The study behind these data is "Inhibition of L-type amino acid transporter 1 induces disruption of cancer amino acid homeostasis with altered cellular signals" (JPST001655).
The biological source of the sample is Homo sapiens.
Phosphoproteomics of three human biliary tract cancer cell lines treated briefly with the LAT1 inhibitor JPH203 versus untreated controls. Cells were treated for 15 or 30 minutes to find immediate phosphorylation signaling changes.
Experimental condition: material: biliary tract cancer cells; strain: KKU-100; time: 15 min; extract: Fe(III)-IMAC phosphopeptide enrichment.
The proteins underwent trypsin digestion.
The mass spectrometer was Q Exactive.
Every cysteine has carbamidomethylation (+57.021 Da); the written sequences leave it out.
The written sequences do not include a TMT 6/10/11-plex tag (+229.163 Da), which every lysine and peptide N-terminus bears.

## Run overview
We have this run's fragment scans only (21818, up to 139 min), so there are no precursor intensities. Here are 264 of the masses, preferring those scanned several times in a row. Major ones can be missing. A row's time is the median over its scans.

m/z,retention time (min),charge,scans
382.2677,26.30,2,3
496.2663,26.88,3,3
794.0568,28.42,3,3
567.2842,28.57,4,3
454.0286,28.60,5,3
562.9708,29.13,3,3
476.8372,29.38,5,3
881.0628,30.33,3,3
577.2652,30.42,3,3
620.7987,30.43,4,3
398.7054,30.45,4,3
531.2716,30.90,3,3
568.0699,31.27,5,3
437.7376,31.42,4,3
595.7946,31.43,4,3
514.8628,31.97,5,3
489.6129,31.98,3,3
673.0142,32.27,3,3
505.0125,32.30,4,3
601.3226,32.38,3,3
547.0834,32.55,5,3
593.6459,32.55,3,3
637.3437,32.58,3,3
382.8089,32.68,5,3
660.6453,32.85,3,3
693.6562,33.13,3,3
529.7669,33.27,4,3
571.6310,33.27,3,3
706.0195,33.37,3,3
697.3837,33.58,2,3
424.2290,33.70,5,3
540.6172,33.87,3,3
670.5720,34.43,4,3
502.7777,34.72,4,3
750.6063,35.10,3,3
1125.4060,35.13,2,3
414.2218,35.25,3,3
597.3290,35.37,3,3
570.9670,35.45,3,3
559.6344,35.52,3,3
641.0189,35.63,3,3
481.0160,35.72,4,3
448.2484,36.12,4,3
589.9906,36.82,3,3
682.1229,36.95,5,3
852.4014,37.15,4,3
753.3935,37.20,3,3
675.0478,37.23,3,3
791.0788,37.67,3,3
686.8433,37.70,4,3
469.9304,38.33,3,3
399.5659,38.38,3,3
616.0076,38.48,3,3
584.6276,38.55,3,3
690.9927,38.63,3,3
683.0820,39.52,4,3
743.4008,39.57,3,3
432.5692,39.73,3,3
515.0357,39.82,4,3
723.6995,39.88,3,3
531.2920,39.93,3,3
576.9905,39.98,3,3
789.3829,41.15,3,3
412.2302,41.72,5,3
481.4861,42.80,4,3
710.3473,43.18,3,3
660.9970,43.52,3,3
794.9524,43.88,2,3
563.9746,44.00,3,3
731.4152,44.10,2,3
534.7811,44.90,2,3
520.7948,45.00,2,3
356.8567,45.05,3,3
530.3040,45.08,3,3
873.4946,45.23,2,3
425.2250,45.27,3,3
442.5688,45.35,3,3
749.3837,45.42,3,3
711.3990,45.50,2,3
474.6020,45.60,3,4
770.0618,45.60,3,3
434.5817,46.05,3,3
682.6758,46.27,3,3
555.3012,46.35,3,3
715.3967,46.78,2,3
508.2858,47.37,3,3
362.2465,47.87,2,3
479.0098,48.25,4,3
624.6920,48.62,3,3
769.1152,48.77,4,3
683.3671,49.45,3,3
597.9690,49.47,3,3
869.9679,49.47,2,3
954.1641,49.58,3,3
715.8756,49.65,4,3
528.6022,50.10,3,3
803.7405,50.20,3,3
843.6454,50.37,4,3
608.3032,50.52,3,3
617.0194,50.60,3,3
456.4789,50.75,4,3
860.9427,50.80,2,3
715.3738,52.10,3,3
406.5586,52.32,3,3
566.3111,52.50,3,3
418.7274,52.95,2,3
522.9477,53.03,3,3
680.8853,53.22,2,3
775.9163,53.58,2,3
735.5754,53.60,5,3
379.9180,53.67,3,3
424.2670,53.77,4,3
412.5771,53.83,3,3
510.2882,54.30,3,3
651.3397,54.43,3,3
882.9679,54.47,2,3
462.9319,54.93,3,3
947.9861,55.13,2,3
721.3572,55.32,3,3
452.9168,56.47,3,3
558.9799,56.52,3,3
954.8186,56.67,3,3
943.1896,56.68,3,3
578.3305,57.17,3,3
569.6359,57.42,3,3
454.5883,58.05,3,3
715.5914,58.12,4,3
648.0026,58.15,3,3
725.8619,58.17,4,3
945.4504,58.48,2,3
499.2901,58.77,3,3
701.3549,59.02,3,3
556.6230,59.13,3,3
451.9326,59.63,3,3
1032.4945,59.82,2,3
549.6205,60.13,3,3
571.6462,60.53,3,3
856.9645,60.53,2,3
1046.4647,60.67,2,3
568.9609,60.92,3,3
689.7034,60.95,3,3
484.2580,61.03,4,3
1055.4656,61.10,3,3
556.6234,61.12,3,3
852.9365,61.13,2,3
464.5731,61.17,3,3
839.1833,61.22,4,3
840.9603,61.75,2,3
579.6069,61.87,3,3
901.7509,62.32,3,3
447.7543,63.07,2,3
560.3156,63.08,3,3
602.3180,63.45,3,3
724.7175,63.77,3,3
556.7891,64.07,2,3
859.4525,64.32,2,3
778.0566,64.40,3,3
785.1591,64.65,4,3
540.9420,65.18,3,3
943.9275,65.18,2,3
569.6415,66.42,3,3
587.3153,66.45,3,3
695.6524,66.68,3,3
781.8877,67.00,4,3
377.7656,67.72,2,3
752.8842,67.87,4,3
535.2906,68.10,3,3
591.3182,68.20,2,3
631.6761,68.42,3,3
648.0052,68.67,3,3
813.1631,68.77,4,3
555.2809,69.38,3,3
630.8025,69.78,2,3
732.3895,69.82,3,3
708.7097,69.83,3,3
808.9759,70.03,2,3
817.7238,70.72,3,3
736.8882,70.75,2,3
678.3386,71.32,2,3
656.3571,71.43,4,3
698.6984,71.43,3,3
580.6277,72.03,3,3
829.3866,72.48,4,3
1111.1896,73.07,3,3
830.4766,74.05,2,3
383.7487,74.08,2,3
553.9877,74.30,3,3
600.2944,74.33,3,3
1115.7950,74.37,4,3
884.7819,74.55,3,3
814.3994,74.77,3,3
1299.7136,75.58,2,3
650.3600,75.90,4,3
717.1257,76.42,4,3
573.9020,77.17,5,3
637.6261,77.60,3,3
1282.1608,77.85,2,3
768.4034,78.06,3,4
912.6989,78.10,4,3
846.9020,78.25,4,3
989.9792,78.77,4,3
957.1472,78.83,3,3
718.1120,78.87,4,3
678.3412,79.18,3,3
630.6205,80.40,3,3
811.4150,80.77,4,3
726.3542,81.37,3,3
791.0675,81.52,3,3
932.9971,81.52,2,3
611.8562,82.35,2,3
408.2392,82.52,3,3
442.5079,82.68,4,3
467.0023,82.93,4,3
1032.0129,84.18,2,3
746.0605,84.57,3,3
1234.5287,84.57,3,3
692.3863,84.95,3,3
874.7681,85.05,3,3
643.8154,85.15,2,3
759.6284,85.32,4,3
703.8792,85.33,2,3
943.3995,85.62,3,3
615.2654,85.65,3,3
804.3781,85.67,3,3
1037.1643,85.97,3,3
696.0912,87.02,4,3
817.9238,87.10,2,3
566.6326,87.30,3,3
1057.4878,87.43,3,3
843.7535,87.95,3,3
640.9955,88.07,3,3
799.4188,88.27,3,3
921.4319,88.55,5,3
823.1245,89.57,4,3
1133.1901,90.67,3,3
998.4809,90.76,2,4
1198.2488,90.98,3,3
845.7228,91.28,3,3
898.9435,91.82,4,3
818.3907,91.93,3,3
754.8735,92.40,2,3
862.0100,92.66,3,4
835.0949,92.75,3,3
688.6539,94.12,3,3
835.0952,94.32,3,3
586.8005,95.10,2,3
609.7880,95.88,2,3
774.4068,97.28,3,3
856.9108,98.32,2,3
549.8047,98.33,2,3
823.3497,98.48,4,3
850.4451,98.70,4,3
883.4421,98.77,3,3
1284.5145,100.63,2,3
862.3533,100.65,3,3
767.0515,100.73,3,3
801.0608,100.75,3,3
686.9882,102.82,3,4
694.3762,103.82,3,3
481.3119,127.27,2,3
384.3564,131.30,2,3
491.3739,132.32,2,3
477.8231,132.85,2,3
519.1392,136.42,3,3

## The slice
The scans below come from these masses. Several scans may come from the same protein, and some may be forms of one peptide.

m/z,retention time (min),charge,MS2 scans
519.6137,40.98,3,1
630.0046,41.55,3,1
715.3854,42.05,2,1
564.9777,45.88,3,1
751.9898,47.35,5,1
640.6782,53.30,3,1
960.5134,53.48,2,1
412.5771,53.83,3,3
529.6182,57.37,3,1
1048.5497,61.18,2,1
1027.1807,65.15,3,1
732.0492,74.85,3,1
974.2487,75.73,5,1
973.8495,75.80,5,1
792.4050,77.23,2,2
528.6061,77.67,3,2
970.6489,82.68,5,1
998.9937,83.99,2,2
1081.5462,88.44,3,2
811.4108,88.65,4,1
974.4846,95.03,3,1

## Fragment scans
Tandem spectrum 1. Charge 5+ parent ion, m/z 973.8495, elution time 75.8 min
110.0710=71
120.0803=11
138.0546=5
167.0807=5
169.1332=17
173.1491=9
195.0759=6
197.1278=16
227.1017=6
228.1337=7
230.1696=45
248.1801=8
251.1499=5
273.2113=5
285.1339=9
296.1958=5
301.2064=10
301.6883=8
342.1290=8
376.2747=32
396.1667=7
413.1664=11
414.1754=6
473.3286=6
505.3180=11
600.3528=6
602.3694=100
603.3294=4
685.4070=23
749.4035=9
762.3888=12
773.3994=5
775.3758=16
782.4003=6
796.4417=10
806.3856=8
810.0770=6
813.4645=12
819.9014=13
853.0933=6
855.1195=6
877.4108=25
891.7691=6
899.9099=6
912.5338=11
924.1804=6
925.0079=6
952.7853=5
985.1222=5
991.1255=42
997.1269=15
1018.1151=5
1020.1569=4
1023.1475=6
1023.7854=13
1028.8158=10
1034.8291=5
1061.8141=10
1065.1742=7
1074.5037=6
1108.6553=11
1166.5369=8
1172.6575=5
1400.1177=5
Best candidate: ANTSGDFEKDDDAYKT[+79.9663]EDS[+79.9663]DDIHFEPVVQM[+15.9949]PEK
How sure: 0.40
Other possibilities: ANTSGDFEKDDDAY[+79.9663]KTEDS[+79.9663]DDIHFEPVVQM[+15.9949]PEK - 0.30; ANTSGDFEKDDDAY[+79.9663]KT[+79.9663]EDSDDIHFEPVVQM[+15.9949]PEK - 0.20
The doubt is over which residue is modified.
Source protein: E3 SUMO-protein ligase RanBP2 (RANBP2, P49792) (or a close relative)
Identified fragments, taking the likeliest candidate: 110.07 (H immonium), 120.08 (F immonium), 169.13 (internal PV-CO), 197.13 (internal PV), 227.10 (internal EP), 228.13 (internal VQ), 230.17 (cleaved tag), 251.15 (internal IH), 273.21 (a1), 285.13 (internal HF), 296.20 (internal PVV), 301.21 (b1), 301.69 (y3++), 376.27 (y1), 396.17 (internal HFE-H2O), 414.18 (internal HFE), 505.32 (y2), 602.37 (y3), 603.33 (b4), 685.41 (y4-CH4SO), 749.40 (y4), 762.39 (b10++), 775.38 (b6), 782.40 (b15+++), 813.46 (y5-CH4SO), 819.90 (b11++), 877.41 (b12++), 912.53 (y6-CH4SO), 1108.66 (y8-CH4SO), 1172.66 (y8)

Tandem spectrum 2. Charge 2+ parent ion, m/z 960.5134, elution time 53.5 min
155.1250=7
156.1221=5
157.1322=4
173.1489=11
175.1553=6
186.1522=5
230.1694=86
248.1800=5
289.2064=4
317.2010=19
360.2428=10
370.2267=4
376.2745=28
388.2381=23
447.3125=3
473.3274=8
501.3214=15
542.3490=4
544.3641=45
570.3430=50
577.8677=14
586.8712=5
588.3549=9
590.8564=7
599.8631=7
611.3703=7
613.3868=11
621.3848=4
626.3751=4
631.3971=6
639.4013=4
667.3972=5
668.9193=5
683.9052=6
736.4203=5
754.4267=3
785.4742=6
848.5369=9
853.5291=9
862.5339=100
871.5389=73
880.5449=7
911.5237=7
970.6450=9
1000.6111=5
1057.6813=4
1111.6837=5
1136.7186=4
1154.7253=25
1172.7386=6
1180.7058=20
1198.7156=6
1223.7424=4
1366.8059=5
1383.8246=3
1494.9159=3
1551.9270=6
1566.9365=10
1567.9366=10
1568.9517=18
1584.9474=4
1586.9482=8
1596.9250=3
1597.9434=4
Best candidate: SALS[+79.9663]PSKS[+79.9663]PAK
How sure: 0.99
Source protein: E3 SUMO-protein ligase RanBP2 (RANBP2, P49792) (or a close relative)
Identified fragments: 230.17 (cleaved tag), 289.21 (a1), 317.20 (b1), 360.24 (a2), 370.23 (b2-H2O), 376.27 (y1), 388.24 (b2), 447.31 (y2), 473.33 (a3), 501.32 (b3), 542.35 (internal PSK), 544.36 (y3), 570.34 (b4-H3PO4), 577.87 (y7-H3PO4++), 613.39 (y4-H3PO4), 667.40 (b5-H3PO4), 754.43 (b6-H3PO4), 911.52 (parent-H3PO4++), 970.65 (y5-H3PO4), 1057.68 (y6-H3PO4), 1111.68 (b7-H3PO4), 1154.73 (y7-H3PO4)

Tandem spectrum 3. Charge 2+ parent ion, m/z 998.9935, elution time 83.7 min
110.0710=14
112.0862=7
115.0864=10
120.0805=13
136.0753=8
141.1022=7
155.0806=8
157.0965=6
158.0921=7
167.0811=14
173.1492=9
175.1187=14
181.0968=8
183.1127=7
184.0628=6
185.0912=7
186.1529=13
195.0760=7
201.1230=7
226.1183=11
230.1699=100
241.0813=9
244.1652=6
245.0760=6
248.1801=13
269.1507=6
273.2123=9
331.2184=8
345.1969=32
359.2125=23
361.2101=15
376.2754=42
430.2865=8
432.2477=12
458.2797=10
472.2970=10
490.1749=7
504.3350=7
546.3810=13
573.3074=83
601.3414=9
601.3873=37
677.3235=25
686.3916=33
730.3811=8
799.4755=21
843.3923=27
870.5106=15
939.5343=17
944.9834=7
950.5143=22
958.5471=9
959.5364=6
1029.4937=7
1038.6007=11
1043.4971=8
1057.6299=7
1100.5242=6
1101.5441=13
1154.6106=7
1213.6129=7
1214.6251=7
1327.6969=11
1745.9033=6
Best candidate: DLDLLASVPS[+79.9663]PSSSGSR
How sure: 0.90
Other possibilities: DLDLLAS[+79.9663]VPSPSSSGSR - 0.05
The doubt is over which residue is modified.
Source protein: Stromal membrane-associated protein 2 (SMAP2, Q8WU79)
Identified fragments, taking the likeliest candidate: 112.09 (R-NH3 immonium), 158.09 (y1-NH3), 175.12 (y1), 230.17 (cleaved tag), 345.20 (b1), 430.29 (a2), 458.28 (b2), 573.31 (b3), 677.32 (y7), 686.39 (b4), 799.48 (b5), 843.39 (y9-H3PO4), 870.51 (b6), 939.53 (b7-H2O), 1029.49 (y11-H3PO4), 1038.60 (b8-H2O), 1100.52 (y12-H3PO4), 1213.61 (y13-H3PO4), 1214.63 (y13-H3PO4 13C)

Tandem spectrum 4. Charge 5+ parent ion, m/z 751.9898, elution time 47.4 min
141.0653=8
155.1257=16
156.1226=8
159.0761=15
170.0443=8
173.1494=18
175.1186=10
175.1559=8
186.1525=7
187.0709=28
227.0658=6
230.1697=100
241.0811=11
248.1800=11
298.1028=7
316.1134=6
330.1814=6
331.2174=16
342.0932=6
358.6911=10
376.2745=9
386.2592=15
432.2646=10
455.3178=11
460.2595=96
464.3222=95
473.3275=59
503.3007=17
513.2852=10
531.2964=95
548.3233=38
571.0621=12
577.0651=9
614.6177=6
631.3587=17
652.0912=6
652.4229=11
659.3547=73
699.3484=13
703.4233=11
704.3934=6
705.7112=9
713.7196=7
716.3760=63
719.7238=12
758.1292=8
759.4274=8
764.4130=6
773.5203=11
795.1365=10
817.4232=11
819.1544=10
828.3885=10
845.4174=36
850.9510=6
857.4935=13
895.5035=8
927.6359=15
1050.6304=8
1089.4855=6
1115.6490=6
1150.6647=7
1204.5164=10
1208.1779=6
Best candidate: TEAQGEEDDAEGQDQDKKS[+79.9663]PKPK
How sure: 0.99
Source protein: Isoform 2 of AP-3 complex subunit delta-1 (AP3D1, O14617-2) (or a close relative)
Identified fragments: 159.08 (internal GE-CO), 187.07 (internal GE), 230.17 (cleaved tag), 298.10 (internal GEE-H2O), 316.11 (internal GEE), 331.22 (b1), 376.27 (y1), 432.26 (a2), 455.32 (y2-H2O), 460.26 (b2), 464.32 (y4++), 473.33 (y2), 503.30 (a3), 513.29 (b3-H2O), 531.30 (b3), 631.36 (a4), 659.35 (b4), 699.35 (b5-NH3), 716.38 (b5), 817.42 (a6), 828.39 (b6-NH3), 845.42 (b6), 927.64 (y4), 1089.49 (b8), 1204.52 (b9)

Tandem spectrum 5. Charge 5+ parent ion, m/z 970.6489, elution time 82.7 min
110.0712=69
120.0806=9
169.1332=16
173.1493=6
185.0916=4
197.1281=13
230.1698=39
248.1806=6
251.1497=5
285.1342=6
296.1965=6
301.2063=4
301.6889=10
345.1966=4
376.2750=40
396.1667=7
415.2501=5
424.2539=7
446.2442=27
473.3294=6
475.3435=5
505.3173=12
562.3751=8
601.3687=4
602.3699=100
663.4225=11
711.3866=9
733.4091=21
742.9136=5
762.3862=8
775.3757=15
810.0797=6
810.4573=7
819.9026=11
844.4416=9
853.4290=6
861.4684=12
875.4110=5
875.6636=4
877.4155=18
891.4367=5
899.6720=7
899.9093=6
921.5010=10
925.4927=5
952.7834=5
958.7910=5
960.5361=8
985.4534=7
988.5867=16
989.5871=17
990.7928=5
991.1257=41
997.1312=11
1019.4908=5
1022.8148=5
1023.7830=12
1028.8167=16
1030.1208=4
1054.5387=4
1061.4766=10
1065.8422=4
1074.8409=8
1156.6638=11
Best candidate: ANTSGDFEKDDDAYKT[+79.9663]EDS[+79.9663]DDIHFEPVVQMPEK
How sure: 0.40
Other possibilities: ANTSGDFEKDDDAY[+79.9663]KTEDS[+79.9663]DDIHFEPVVQMPEK - 0.30; ANTSGDFEKDDDAY[+79.9663]KT[+79.9663]EDSDDIHFEPVVQMPEK - 0.20
The doubt is over which residue is modified.
Source protein: E3 SUMO-protein ligase RanBP2 (RANBP2, P49792) (or a close relative)
Identified fragments, taking the likeliest candidate: 110.07 (H immonium), 120.08 (F immonium), 169.13 (internal PV-CO), 197.13 (internal PV), 230.17 (cleaved tag), 251.15 (internal IH), 285.13 (internal HF), 296.20 (internal PVV), 301.21 (b1), 301.69 (y3++), 376.28 (y1), 415.25 (b2), 424.25 (internal PVVQ), 505.32 (y2), 602.37 (y3), 733.41 (y4), 762.39 (b10++), 775.38 (b6), 819.90 (b11++), 844.44 (y5-NH3), 861.47 (y5), 877.42 (b12++), 960.54 (y6), 985.45 (b14-H2O++), 1156.66 (y8)

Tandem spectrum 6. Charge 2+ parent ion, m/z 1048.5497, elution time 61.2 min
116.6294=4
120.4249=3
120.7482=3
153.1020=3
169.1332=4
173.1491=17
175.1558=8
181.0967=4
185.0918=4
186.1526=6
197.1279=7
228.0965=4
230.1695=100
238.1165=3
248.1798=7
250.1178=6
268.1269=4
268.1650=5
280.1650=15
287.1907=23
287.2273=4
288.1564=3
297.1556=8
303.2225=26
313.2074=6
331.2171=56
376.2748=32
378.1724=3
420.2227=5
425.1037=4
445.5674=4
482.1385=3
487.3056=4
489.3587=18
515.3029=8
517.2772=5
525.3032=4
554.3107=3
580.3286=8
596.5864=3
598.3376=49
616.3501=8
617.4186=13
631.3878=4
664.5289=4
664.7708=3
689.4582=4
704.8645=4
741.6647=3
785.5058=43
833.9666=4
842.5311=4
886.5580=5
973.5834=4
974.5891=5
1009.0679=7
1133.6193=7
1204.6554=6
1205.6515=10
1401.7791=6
Best candidate: TPST[+79.9663]PVACSTPAQLK
How sure: 0.99
Source protein: ATPase family AAA domain-containing protein 2 (ATAD2, Q6PL18)
Identified fragments: 169.13 (internal PV-CO), 185.09 (internal PS), 197.13 (internal PV), 230.17 (cleaved tag), 268.17 (internal PVA), 297.16 (internal PAQ), 303.22 (a1), 331.22 (b1), 376.27 (y1), 489.36 (y2), 515.30 (b3), 598.34 (b4-H3PO4), 617.42 (y3), 785.51 (y5), 886.56 (y6), 973.58 (y7), 974.59 (y7 13C), 1133.62 (y8), 1204.66 (y9)

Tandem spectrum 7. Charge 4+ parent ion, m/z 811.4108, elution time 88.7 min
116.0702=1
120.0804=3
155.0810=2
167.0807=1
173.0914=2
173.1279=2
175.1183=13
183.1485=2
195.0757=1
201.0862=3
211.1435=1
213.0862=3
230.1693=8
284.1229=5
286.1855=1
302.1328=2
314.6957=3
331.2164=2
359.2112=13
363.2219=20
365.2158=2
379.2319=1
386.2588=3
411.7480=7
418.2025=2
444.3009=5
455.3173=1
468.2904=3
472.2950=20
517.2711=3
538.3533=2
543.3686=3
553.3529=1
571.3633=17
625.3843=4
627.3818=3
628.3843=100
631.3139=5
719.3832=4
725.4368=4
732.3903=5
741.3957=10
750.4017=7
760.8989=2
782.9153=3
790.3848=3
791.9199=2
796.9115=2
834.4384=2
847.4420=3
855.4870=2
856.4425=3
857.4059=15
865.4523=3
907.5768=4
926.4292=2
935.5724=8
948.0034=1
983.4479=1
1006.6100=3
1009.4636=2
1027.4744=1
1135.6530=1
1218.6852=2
Best candidate: ELVGPPLAET[+79.9663]VFTPKTS[+79.9663]PENVQDR
How sure: 0.90
Source protein: E3 SUMO-protein ligase RanBP2 (RANBP2, P49792)
Identified fragments: 120.08 (F immonium), 155.08 (internal GP), 173.09 (internal AE-CO), 175.12 (y1), 183.15 (internal PL-CO), 201.09 (internal AE), 211.14 (internal PL), 230.17 (cleaved tag), 331.22 (a1), 359.21 (b1), 365.22 (internal GPPL), 379.23 (internal PPLA), 418.20 (y3), 444.30 (a2), 455.32 (internal PK), 472.30 (b2), 517.27 (y4), 543.37 (a3), 553.35 (b3-H2O), 571.36 (b3), 628.38 (b4), 631.31 (y5), 725.44 (b5), 741.40 (y11-H3PO4++), 790.38 (y11++), 791.92 (y12-H3PO4++), 857.41 (y7), 865.45 (y13-H3PO4++), 907.58 (a7), 926.43 (y8-H3PO4), 935.57 (b7), 1006.61 (b8), 1027.47 (y9-H3PO4), 1135.65 (b9), 1218.69 (b10-H3PO4)

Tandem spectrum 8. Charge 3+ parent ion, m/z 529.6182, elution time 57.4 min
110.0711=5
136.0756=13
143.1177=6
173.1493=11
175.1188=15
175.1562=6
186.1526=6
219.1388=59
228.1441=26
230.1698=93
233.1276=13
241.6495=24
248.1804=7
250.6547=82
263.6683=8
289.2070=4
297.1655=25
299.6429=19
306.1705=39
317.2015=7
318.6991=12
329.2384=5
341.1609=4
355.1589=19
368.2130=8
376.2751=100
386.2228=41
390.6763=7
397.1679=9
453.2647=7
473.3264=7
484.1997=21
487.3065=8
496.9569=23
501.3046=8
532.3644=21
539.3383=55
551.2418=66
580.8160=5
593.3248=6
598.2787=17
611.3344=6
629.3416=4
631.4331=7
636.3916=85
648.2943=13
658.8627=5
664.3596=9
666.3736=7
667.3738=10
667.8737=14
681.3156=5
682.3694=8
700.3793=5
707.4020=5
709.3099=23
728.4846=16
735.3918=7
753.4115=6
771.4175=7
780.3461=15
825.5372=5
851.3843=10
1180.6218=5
Best candidate: S[+79.9663]SPQAAVPYK isolated at M+1
How sure: 0.90
Source protein: Activity-dependent neuroprotector homeobox protein (ADNP, Q9H2P0)
Identified fragments: 136.08 (Y immonium), 230.17 (cleaved tag), 318.70 (y3++), 376.28 (y1), 386.22 (b2-H3PO4), 397.17 (b1), 484.20 (b2), 539.34 (y2), 611.33 (b4-H3PO4), 636.39 (y3), 681.32 (a4), 682.37 (b5-H3PO4), 709.31 (b4), 753.41 (b6-H3PO4), 780.35 (b5), 851.38 (b6)

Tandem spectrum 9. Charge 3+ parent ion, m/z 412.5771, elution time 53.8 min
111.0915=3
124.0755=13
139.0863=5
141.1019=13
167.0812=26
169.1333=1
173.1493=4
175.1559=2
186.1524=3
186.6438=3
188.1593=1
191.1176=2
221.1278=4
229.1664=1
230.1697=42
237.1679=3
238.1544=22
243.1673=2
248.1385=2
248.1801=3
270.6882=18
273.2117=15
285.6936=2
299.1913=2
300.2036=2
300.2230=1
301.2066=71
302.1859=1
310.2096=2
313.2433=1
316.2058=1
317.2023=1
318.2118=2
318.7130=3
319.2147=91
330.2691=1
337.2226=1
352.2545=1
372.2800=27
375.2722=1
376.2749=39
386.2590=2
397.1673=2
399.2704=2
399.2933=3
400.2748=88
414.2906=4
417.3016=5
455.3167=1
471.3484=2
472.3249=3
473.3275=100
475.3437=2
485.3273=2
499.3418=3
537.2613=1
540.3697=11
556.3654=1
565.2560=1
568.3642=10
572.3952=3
Best candidate: AVVS[+79.9663]PPK
How sure: 0.90
Source protein: E3 SUMO-protein ligase RanBP2 (RANBP2, P49792) (or a close relative)
Identified fragments: 230.17 (cleaved tag), 237.17 (y2++), 273.21 (a1), 285.69 (y3++), 301.21 (b1), 372.28 (a2), 376.27 (y1), 400.27 (b2), 455.32 (y2-H2O), 471.35 (a3), 473.33 (y2), 499.34 (b3), 568.36 (b4-H3PO4)

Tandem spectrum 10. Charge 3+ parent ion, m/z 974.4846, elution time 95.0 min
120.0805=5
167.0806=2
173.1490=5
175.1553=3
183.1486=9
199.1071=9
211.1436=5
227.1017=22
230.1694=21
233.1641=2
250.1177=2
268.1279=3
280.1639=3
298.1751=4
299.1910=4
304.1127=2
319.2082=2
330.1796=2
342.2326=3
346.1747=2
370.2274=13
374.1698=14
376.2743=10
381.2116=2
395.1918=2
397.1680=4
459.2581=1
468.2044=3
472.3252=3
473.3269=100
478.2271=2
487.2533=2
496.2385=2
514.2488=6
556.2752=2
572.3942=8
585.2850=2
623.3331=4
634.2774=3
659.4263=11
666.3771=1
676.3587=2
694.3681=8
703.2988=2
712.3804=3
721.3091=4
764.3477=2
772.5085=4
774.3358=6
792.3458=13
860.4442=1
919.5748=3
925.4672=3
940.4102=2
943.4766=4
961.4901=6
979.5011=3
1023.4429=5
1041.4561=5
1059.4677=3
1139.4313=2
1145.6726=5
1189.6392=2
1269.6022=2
Best candidate: unidentified

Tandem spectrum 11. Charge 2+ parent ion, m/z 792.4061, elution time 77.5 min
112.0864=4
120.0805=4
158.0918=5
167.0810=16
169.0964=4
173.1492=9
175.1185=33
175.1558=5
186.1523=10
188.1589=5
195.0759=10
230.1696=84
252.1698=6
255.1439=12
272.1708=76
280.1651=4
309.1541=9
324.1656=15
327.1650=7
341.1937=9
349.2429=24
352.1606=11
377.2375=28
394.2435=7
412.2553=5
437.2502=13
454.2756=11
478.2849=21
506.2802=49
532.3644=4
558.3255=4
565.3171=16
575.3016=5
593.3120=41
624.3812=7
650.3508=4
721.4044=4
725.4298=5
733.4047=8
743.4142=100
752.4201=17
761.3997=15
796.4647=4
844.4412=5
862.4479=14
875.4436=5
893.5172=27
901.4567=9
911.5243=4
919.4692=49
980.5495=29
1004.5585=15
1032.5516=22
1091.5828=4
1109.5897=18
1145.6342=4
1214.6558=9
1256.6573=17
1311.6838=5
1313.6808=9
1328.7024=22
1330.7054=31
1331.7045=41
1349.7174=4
Best candidate: FESPATGILS[+79.9663]PR
How sure: 0.99
Source protein: E3 SUMO-protein ligase RanBP2 (RANBP2, P49792)
Identified fragments: 112.09 (R-NH3 immonium), 120.08 (F immonium), 158.09 (y1-NH3), 169.10 (internal PA), 175.12 (y1), 230.17 (cleaved tag), 255.14 (y2-NH3), 272.17 (y2), 327.17 (internal PATG), 341.19 (y3-H3PO4), 349.24 (a1), 377.24 (b1), 454.28 (y4-H3PO4), 478.28 (a2), 506.28 (b2), 565.32 (a3), 575.30 (b3-H2O), 593.31 (b3), 624.38 (y6-H3PO4), 725.43 (y7-H3PO4), 733.40 (a5), 743.41 (parent-H3PO4++), 761.40 (b5), 796.46 (y8-H3PO4), 844.44 (b6-H2O), 862.45 (b6), 893.52 (y9-H3PO4), 901.46 (b7-H2O), 919.47 (b7), 980.55 (y10-H3PO4), 1004.56 (a8), 1032.55 (b8), 1109.59 (y11-H3PO4), 1145.63 (b9), 1214.66 (b10-H3PO4)

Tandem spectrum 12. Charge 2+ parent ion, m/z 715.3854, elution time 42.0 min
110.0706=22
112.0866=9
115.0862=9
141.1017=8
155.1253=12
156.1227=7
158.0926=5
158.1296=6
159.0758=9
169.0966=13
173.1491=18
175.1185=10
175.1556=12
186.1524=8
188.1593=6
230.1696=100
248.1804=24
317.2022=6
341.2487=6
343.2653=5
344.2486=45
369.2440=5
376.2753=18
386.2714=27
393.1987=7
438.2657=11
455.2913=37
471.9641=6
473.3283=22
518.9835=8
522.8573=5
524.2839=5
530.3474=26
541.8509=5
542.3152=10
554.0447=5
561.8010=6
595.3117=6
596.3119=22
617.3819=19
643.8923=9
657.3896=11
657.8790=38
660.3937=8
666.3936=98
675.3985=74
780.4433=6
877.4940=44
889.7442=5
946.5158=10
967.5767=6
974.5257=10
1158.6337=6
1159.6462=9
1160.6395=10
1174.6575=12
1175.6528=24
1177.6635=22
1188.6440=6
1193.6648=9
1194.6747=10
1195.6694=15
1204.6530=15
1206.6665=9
Best candidate: RS[+79.9663]PYSGPK
How sure: 0.99
Source protein: RNA-binding protein 39 (RBM39, Q14498)
Identified fragments: 112.09 (R-NH3 immonium), 230.17 (cleaved tag), 376.28 (y1), 386.27 (b1), 455.29 (b2-H3PO4), 473.33 (y2), 530.35 (y3), 617.38 (y4), 666.39 (parent-H3PO4++), 780.44 (y5), 877.49 (y6), 946.52 (y7-H3PO4)

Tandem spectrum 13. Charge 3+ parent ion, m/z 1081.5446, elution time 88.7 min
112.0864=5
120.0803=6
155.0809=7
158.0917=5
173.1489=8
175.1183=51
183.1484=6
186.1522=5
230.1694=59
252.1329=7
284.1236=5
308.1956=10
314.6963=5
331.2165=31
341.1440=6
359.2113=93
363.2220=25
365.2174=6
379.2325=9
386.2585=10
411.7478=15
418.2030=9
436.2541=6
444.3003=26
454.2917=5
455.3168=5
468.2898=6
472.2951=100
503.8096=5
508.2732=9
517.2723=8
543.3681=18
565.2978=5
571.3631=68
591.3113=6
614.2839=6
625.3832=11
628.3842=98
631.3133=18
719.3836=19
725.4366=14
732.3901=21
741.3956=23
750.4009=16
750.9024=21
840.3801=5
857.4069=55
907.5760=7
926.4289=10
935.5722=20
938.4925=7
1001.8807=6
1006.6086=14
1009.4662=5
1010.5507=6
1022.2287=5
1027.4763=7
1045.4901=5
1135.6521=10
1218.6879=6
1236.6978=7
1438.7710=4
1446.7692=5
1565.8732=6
The same neutral mass as scan 7, at another charge and at about the same time. A modification may sit on another residue here, which would move the fragments between the two sites. Shared peaks include that scan's b7, b8, b9, y1, y3, y4, y5 and y7.
Best candidate: ELVGPPLAETVFT[+79.9663]PKTS[+79.9663]PENVQDR
How sure: 0.95
Source protein: E3 SUMO-protein ligase RanBP2 (RANBP2, P49792)
Identified fragments: 112.09 (R-NH3 immonium), 120.08 (F immonium), 155.08 (internal GP), 158.09 (y1-NH3), 175.12 (y1), 230.17 (cleaved tag), 252.13 (internal GPP), 308.20 (internal PPL), 331.22 (a1), 341.14 (internal PEN), 359.21 (b1), 365.22 (internal GPPL), 379.23 (internal PPLA), 418.20 (y3), 444.30 (a2), 455.32 (internal PK), 472.30 (b2), 508.27 (internal PPLAE), 517.27 (y4), 543.37 (a3), 571.36 (b3), 614.28 (y5-NH3), 628.38 (b4), 631.31 (y5), 725.44 (b5), 741.40 (y11-H3PO4++), 840.38 (y7-NH3), 857.41 (y7), 907.58 (a7), 926.43 (y8-H3PO4), 935.57 (b7), 1006.61 (b8), 1027.48 (y9-H3PO4), 1135.65 (b9), 1218.69 (b10-H2O), 1236.70 (b10), 1565.87 (b13-H3PO4)

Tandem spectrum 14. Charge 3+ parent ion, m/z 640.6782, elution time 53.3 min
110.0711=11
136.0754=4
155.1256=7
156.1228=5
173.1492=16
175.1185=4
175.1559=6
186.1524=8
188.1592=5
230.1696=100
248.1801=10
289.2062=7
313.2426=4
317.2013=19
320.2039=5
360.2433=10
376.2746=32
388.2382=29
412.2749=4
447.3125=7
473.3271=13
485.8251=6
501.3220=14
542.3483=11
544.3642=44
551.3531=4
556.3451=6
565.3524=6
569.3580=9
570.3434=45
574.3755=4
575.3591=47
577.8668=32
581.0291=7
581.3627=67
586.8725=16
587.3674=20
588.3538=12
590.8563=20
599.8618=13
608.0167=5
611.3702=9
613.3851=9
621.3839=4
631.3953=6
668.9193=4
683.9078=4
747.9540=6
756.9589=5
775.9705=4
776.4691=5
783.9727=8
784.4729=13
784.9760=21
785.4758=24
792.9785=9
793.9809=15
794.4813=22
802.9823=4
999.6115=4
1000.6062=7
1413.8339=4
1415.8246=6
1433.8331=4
Same neutral mass as scan 2, at another charge and at about the same time. Shared peaks include scan 2's b1, b2, b3, y1, y2 and y3.
Best candidate: SALS[+79.9663]PSKS[+79.9663]PAK
How sure: 0.85
Other possibilities: SALSPS[+79.9663]KS[+79.9663]PAK - 0.10
The doubt is over which residue is modified.
Source protein: E3 SUMO-protein ligase RanBP2 (RANBP2, P49792) (or a close relative)
Identified fragments, taking the likeliest candidate: 230.17 (cleaved tag), 289.21 (a1), 317.20 (b1), 360.24 (a2), 376.27 (y1), 388.24 (b2), 447.31 (y2), 473.33 (a3), 485.83 (y5-H3PO4++), 501.32 (b3), 542.35 (internal PSK), 544.36 (y3), 556.35 (b7-H3PO4++), 570.34 (b4-H3PO4), 577.87 (y7-H3PO4++), 608.02 (parent-H3PO4+++), 613.39 (y4-H3PO4)

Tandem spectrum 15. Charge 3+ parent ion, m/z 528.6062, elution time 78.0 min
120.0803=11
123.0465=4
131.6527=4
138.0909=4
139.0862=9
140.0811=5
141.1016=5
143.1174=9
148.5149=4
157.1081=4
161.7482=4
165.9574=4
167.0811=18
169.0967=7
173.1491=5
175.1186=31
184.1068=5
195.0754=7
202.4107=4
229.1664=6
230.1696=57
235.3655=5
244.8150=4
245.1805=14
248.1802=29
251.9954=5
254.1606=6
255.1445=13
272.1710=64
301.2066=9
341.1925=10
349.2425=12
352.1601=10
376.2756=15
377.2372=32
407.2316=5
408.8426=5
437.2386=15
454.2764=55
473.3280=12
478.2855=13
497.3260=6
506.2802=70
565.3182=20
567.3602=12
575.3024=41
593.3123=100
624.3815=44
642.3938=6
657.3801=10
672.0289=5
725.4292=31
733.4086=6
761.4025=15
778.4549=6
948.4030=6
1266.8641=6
The same neutral mass as scan 11, in a different charge state and at about the same time. Shared peaks include scan 11's b1, b2, b3, b5, y1 and y2.
Best candidate: FESPATGILS[+79.9663]PR
How sure: 0.99
Source protein: E3 SUMO-protein ligase RanBP2 (RANBP2, P49792)
Identified fragments: 120.08 (F immonium), 141.10 (internal PA-CO), 157.11 (y1-H2O), 169.10 (internal PA), 175.12 (y1), 230.17 (cleaved tag), 254.16 (y2-H2O), 255.14 (y2-NH3), 272.17 (y2), 341.19 (y3-H3PO4), 349.24 (a1), 377.24 (b1), 454.28 (y4-H3PO4), 478.29 (a2), 506.28 (b2), 565.32 (a3), 567.36 (y5-H3PO4), 575.30 (b3-H2O), 593.31 (b3), 624.38 (y6-H3PO4), 725.43 (y7-H3PO4), 733.41 (a5), 761.40 (b5)

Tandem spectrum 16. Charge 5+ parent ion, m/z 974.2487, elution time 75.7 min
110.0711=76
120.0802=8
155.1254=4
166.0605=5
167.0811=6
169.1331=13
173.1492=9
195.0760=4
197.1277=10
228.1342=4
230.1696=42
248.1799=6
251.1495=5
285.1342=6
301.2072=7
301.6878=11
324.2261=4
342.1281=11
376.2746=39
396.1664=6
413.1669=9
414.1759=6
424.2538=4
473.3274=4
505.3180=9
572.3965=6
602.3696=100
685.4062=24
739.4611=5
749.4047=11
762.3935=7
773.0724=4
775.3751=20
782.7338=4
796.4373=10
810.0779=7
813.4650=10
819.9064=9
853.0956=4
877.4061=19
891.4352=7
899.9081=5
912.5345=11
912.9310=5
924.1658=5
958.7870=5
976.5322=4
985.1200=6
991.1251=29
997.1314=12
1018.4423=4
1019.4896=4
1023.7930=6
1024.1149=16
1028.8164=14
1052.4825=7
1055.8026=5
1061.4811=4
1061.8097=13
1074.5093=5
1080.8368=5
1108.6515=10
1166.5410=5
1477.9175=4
Best candidate: ANTSGDFEKDDDAYKT[+79.9663]EDS[+79.9663]DDIHFEPVVQM[+15.9949]PEK isolated at M+2
How sure: 0.40
Other possibilities: ANTSGDFEKDDDAY[+79.9663]KTEDS[+79.9663]DDIHFEPVVQM[+15.9949]PEK isolated at M+2 - 0.30; ANTSGDFEKDDDAY[+79.9663]KT[+79.9663]EDSDDIHFEPVVQM[+15.9949]PEK isolated at M+2 - 0.15
The doubt is over which residue is modified.
Source protein: E3 SUMO-protein ligase RanBP2 (RANBP2, P49792) (or a close relative)
Identified fragments, taking the likeliest candidate: 110.07 (H immonium), 120.08 (F immonium), 169.13 (internal PV-CO), 197.13 (internal PV), 228.13 (internal VQ), 230.17 (cleaved tag), 251.15 (internal IH), 285.13 (internal HF), 301.21 (b1), 301.69 (y3++), 376.27 (y1), 396.17 (internal HFE-H2O), 414.18 (internal HFE), 424.25 (internal PVVQ), 505.32 (y2), 602.37 (y3), 685.41 (y4-CH4SO), 749.40 (y4), 762.39 (b10++), 775.38 (b6), 813.47 (y5-CH4SO), 819.91 (b11++), 877.41 (b12++), 912.53 (y6-CH4SO), 912.93 (b13++), 976.53 (y6), 1108.65 (y8-CH4SO)

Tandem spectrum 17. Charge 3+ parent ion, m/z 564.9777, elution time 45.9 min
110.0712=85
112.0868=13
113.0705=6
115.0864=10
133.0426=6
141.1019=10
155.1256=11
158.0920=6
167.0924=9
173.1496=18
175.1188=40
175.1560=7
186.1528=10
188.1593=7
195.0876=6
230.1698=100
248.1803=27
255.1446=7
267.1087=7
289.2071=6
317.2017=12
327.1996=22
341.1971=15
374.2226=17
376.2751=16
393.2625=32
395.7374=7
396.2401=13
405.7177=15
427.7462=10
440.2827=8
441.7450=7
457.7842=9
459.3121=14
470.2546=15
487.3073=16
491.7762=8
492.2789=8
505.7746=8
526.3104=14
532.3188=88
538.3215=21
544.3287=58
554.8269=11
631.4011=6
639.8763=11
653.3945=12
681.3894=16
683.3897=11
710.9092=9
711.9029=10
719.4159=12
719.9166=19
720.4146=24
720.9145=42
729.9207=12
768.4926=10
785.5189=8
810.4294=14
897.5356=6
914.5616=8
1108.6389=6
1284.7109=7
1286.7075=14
Best candidate: SGIGHEAS[+79.9663]LKR
How sure: 0.99
Source protein: G patch domain-containing protein 11 (GPATCH11, Q8N954)
Identified fragments: 110.07 (H immonium), 112.09 (R-NH3 immonium), 158.09 (y1-NH3), 167.09 (internal GH-CO), 175.12 (y1), 195.09 (internal GH), 230.17 (cleaved tag), 267.11 (internal HE), 289.21 (a1), 317.20 (b1), 341.20 (b5++), 374.22 (b2), 393.26 (y5-H3PO4++), 405.72 (b6++), 457.78 (y6-H3PO4++), 459.31 (a3), 487.31 (b3), 532.32 (parent-H3PO4+++), 544.33 (b4), 554.83 (y8-H3PO4++), 639.88 (y10-H3PO4++), 653.39 (a5), 681.39 (b5), 785.52 (y5-H3PO4), 810.43 (b6), 914.56 (y6-H3PO4), 1108.64 (y8-H3PO4)

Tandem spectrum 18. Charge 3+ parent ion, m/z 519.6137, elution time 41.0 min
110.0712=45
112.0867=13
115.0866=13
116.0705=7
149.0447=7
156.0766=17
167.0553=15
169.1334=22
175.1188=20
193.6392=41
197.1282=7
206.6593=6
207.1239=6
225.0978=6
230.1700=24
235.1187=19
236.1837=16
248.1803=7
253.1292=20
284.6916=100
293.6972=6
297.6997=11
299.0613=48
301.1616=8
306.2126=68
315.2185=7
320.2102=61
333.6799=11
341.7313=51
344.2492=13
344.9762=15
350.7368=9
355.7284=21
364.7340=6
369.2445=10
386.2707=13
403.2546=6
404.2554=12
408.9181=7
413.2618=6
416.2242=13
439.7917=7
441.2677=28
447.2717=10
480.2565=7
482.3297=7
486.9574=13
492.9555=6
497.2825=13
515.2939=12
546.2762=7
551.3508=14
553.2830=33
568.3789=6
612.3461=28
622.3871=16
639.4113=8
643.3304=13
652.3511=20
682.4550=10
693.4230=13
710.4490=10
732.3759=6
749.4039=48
Best candidate: no reliable match

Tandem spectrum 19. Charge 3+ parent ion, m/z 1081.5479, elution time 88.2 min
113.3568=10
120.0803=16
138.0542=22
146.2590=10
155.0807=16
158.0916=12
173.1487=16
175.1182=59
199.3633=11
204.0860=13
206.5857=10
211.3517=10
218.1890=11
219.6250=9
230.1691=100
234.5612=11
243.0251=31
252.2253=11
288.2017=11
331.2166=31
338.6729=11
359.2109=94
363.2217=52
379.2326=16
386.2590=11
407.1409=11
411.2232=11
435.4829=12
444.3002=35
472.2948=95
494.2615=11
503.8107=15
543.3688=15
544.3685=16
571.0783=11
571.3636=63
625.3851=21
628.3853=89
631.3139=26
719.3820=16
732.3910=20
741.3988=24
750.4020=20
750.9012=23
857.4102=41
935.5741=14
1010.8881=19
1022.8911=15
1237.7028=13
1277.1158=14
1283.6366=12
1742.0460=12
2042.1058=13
Best candidate: ELVGPPLAETVFT[+79.9663]PKTS[+79.9663]PENVQDR
How sure: 0.40
Other possibilities: ELVGPPLAET[+79.9663]VFTPKTS[+79.9663]PENVQDR - 0.20; ELVGPPLAET[+79.9663]VFT[+79.9663]PKTSPENVQDR - 0.15; ELVGPPLAETVFT[+79.9663]PKT[+79.9663]SPENVQDR - 0.05
The doubt is over which residue is modified.
Source protein: E3 SUMO-protein ligase RanBP2 (RANBP2, P49792)
Identified fragments, taking the likeliest candidate: 120.08 (F immonium), 155.08 (internal GP), 158.09 (y1-NH3), 175.12 (y1), 230.17 (cleaved tag), 331.22 (a1), 359.21 (b1), 379.23 (internal PPLA), 411.22 (internal PLAE), 444.30 (a2), 472.29 (b2), 543.37 (a3), 571.36 (b3), 628.39 (b4), 631.31 (y5), 741.40 (y11-H3PO4++), 857.41 (y7), 935.57 (b7)

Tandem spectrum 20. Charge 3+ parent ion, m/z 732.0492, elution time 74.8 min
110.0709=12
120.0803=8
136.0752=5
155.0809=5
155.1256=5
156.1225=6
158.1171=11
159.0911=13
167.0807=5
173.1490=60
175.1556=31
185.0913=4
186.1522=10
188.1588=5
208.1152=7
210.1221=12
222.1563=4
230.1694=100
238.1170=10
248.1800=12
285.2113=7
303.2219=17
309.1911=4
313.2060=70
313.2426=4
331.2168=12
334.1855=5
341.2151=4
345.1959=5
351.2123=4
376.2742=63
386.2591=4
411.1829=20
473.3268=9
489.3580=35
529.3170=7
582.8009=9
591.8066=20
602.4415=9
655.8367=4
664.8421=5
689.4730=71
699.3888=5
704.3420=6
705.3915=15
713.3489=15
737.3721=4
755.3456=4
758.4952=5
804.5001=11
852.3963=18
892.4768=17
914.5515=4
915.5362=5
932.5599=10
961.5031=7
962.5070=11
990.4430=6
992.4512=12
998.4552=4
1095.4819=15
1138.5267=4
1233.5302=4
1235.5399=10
Best candidate: TPPRWAEDQN[+0.9840]S[+79.9663]LLK
How sure: 0.80
Other possibilities: T[+79.9663]PPRWAEDQNSLLK isolated at M+1 - 0.05
Source protein: E3 SUMO-protein ligase RanBP2 (RANBP2, P49792) (or a close relative)
Identified fragments, taking the likeliest candidate: 159.09 (W immonium), 230.17 (cleaved tag), 303.22 (a1), 331.22 (b1), 341.22 (b4++), 351.21 (internal PPR), 376.27 (y1), 489.36 (y2), 582.80 (b8-H2O++), 591.81 (b8++), 602.44 (y3), 655.84 (b9++), 699.39 (parent-H3PO4+++), 704.34 (b10-H2O++), 713.35 (b10++), 737.37 (internal PPRWAE), 755.35 (internal PRWAED), 914.55 (y6-H3PO4)

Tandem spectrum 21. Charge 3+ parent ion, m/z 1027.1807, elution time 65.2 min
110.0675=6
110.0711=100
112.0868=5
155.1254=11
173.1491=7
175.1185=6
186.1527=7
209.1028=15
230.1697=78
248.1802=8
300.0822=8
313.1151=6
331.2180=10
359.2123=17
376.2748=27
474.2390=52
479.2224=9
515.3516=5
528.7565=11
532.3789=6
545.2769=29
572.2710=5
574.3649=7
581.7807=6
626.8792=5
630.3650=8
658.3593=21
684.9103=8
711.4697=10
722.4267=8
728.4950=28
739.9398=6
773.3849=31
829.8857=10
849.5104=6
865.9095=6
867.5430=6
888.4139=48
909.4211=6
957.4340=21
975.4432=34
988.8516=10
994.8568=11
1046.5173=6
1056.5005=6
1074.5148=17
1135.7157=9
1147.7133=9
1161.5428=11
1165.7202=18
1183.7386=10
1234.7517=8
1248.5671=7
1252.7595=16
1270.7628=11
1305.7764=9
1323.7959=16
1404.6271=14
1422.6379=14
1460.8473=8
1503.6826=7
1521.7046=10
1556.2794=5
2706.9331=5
Best candidate: EDALDDSVSSSSVHAS[+79.9663]PLASSPVRK
How sure: 0.80
Other possibilities: EDALDDSVSSSSVHASPLASS[+79.9663]PVRK - 0.15
The doubt is over which residue is modified.
Source protein: E3 SUMO-protein ligase RanBP2 (RANBP2, P49792) (or a close relative)
Identified fragments, taking the likeliest candidate: 110.07 (H immonium), 112.09 (R-NH3 immonium), 209.10 (internal HA), 230.17 (cleaved tag), 331.22 (a1), 359.21 (b1), 376.27 (y1), 474.24 (b2), 515.35 (y2-NH3), 532.38 (y2), 545.28 (b3), 626.88 (y10-H3PO4++), 630.37 (a4), 658.36 (b4), 711.47 (y4-NH3), 728.50 (y4), 773.38 (b5), 829.89 (b14++), 888.41 (b6), 957.43 (b7-H2O), 975.44 (b7), 1046.52 (a8), 1056.50 (b8-H2O), 1074.51 (b8), 1161.54 (b9), 1165.72 (y9-H2O), 1183.74 (y9), 1248.57 (b10), 1252.76 (y10-H3PO4), 1323.80 (y11-H3PO4), 1404.63 (b12-H2O), 1422.64 (b12), 1460.85 (y12-H3PO4), 1521.70 (b13)

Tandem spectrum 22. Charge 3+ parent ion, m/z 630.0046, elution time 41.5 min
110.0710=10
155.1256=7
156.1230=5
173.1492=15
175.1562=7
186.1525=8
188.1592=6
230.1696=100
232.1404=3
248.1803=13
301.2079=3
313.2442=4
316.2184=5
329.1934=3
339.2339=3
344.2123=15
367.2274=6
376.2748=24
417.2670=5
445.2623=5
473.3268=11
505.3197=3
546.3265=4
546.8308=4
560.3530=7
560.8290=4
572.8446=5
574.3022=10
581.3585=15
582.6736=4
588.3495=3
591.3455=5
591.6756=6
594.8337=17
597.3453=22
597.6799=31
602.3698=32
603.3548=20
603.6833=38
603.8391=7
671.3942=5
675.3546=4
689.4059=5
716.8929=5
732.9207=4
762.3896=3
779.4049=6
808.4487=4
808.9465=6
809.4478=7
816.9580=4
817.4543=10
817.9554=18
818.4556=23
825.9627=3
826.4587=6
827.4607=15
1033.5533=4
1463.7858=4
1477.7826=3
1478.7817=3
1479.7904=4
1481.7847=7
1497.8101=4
Best candidate: NTETSKS[+79.9663]PEK
How sure: 0.75
Other possibilities: NTETS[+79.9663]KSPEK - 0.20
The doubt is over which residue is modified.
Source protein: Isoform 2 of AP-3 complex subunit delta-1 (AP3D1, O14617-2) (or a close relative)
Identified fragments, taking the likeliest candidate: 230.17 (cleaved tag), 316.22 (a1), 344.21 (b1), 376.27 (y1), 417.27 (a2), 445.26 (b2), 505.32 (y2), 574.30 (b3), 594.83 (b7-H3PO4++), 597.35 (parent-H3PO4+++), 597.68 (parent-H3PO4+++ 13C), 602.37 (y3), 671.39 (y4-H3PO4), 675.35 (b4), 762.39 (b5)

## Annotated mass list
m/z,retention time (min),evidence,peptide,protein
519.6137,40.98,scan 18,unknown,-
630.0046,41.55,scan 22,NTETSKS[+79.9663]PEK (site uncertain),AP3D1 (or a close relative)
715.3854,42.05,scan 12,RS[+79.9663]PYSGPK,RBM39
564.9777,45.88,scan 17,SGIGHEAS[+79.9663]LKR,GPATCH11
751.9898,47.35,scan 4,TEAQGEEDDAEGQDQDKKS[+79.9663]PKPK,AP3D1 (or a close relative)
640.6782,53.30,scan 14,SALS[+79.9663]PSKS[+79.9663]PAK (site uncertain),RANBP2 (or a close relative)
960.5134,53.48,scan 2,SALS[+79.9663]PSKS[+79.9663]PAK,RANBP2 (or a close relative)
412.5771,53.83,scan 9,AVVS[+79.9663]PPK,RANBP2 (or a close relative)
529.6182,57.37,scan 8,S[+79.9663]SPQAAVPYK isolated at M+1,ADNP
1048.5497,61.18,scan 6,TPST[+79.9663]PVACSTPAQLK,ATAD2
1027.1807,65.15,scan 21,EDALDDSVSSSSVHAS[+79.9663]PLASSPVRK (site uncertain),RANBP2 (or a close relative)
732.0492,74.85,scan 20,TPPRWAEDQN[+0.9840]S[+79.9663]LLK (modification uncertain),RANBP2 (or a close relative)
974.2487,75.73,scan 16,ANTSGDFEKDDDAYKT[+79.9663]EDS[+79.9663]DDIHFEPVVQM[+15.9949]PEK isolated at M+2 (site uncertain),RANBP2 (or a close relative)
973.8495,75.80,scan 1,ANTSGDFEKDDDAYKT[+79.9663]EDS[+79.9663]DDIHFEPVVQM[+15.9949]PEK (site uncertain),RANBP2 (or a close relative)
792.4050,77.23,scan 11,FESPATGILS[+79.9663]PR,RANBP2
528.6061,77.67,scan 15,FESPATGILS[+79.9663]PR,RANBP2
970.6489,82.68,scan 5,ANTSGDFEKDDDAYKT[+79.9663]EDS[+79.9663]DDIHFEPVVQMPEK (site uncertain),RANBP2 (or a close relative)
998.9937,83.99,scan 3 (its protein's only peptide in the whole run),DLDLLASVPS[+79.9663]PSSSGSR (site uncertain),SMAP2 (rests on one peptide)
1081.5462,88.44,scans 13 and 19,ELVGPPLAETVFT[+79.9663]PKTS[+79.9663]PENVQDR,RANBP2
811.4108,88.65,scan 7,ELVGPPLAET[+79.9663]VFTPKTS[+79.9663]PENVQDR,RANBP2
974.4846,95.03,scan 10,unknown,-

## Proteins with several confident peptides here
- Scans 1, 2, 5, 7, 9, 11, 13, 14, 15, 16, 19, 20 and 21: 7 peptides of E3 SUMO-protein ligase RanBP2 (RANBP2, P49792). These scans cover residues 799-812, 946-957, 1384-1407, 1990-2022, 2231-2255, 2273-2283 and 2507-2513 of its 3224 residues. 5 of the peptides could also come from a close relative.
- Scans 4 and 22: 2 peptides of Isoform 2 of AP-3 complex subunit delta-1 (AP3D1, O14617-2). These scans cover residues 732-741 and 810-832 of its 1112 residues. Each could also come from a close relative.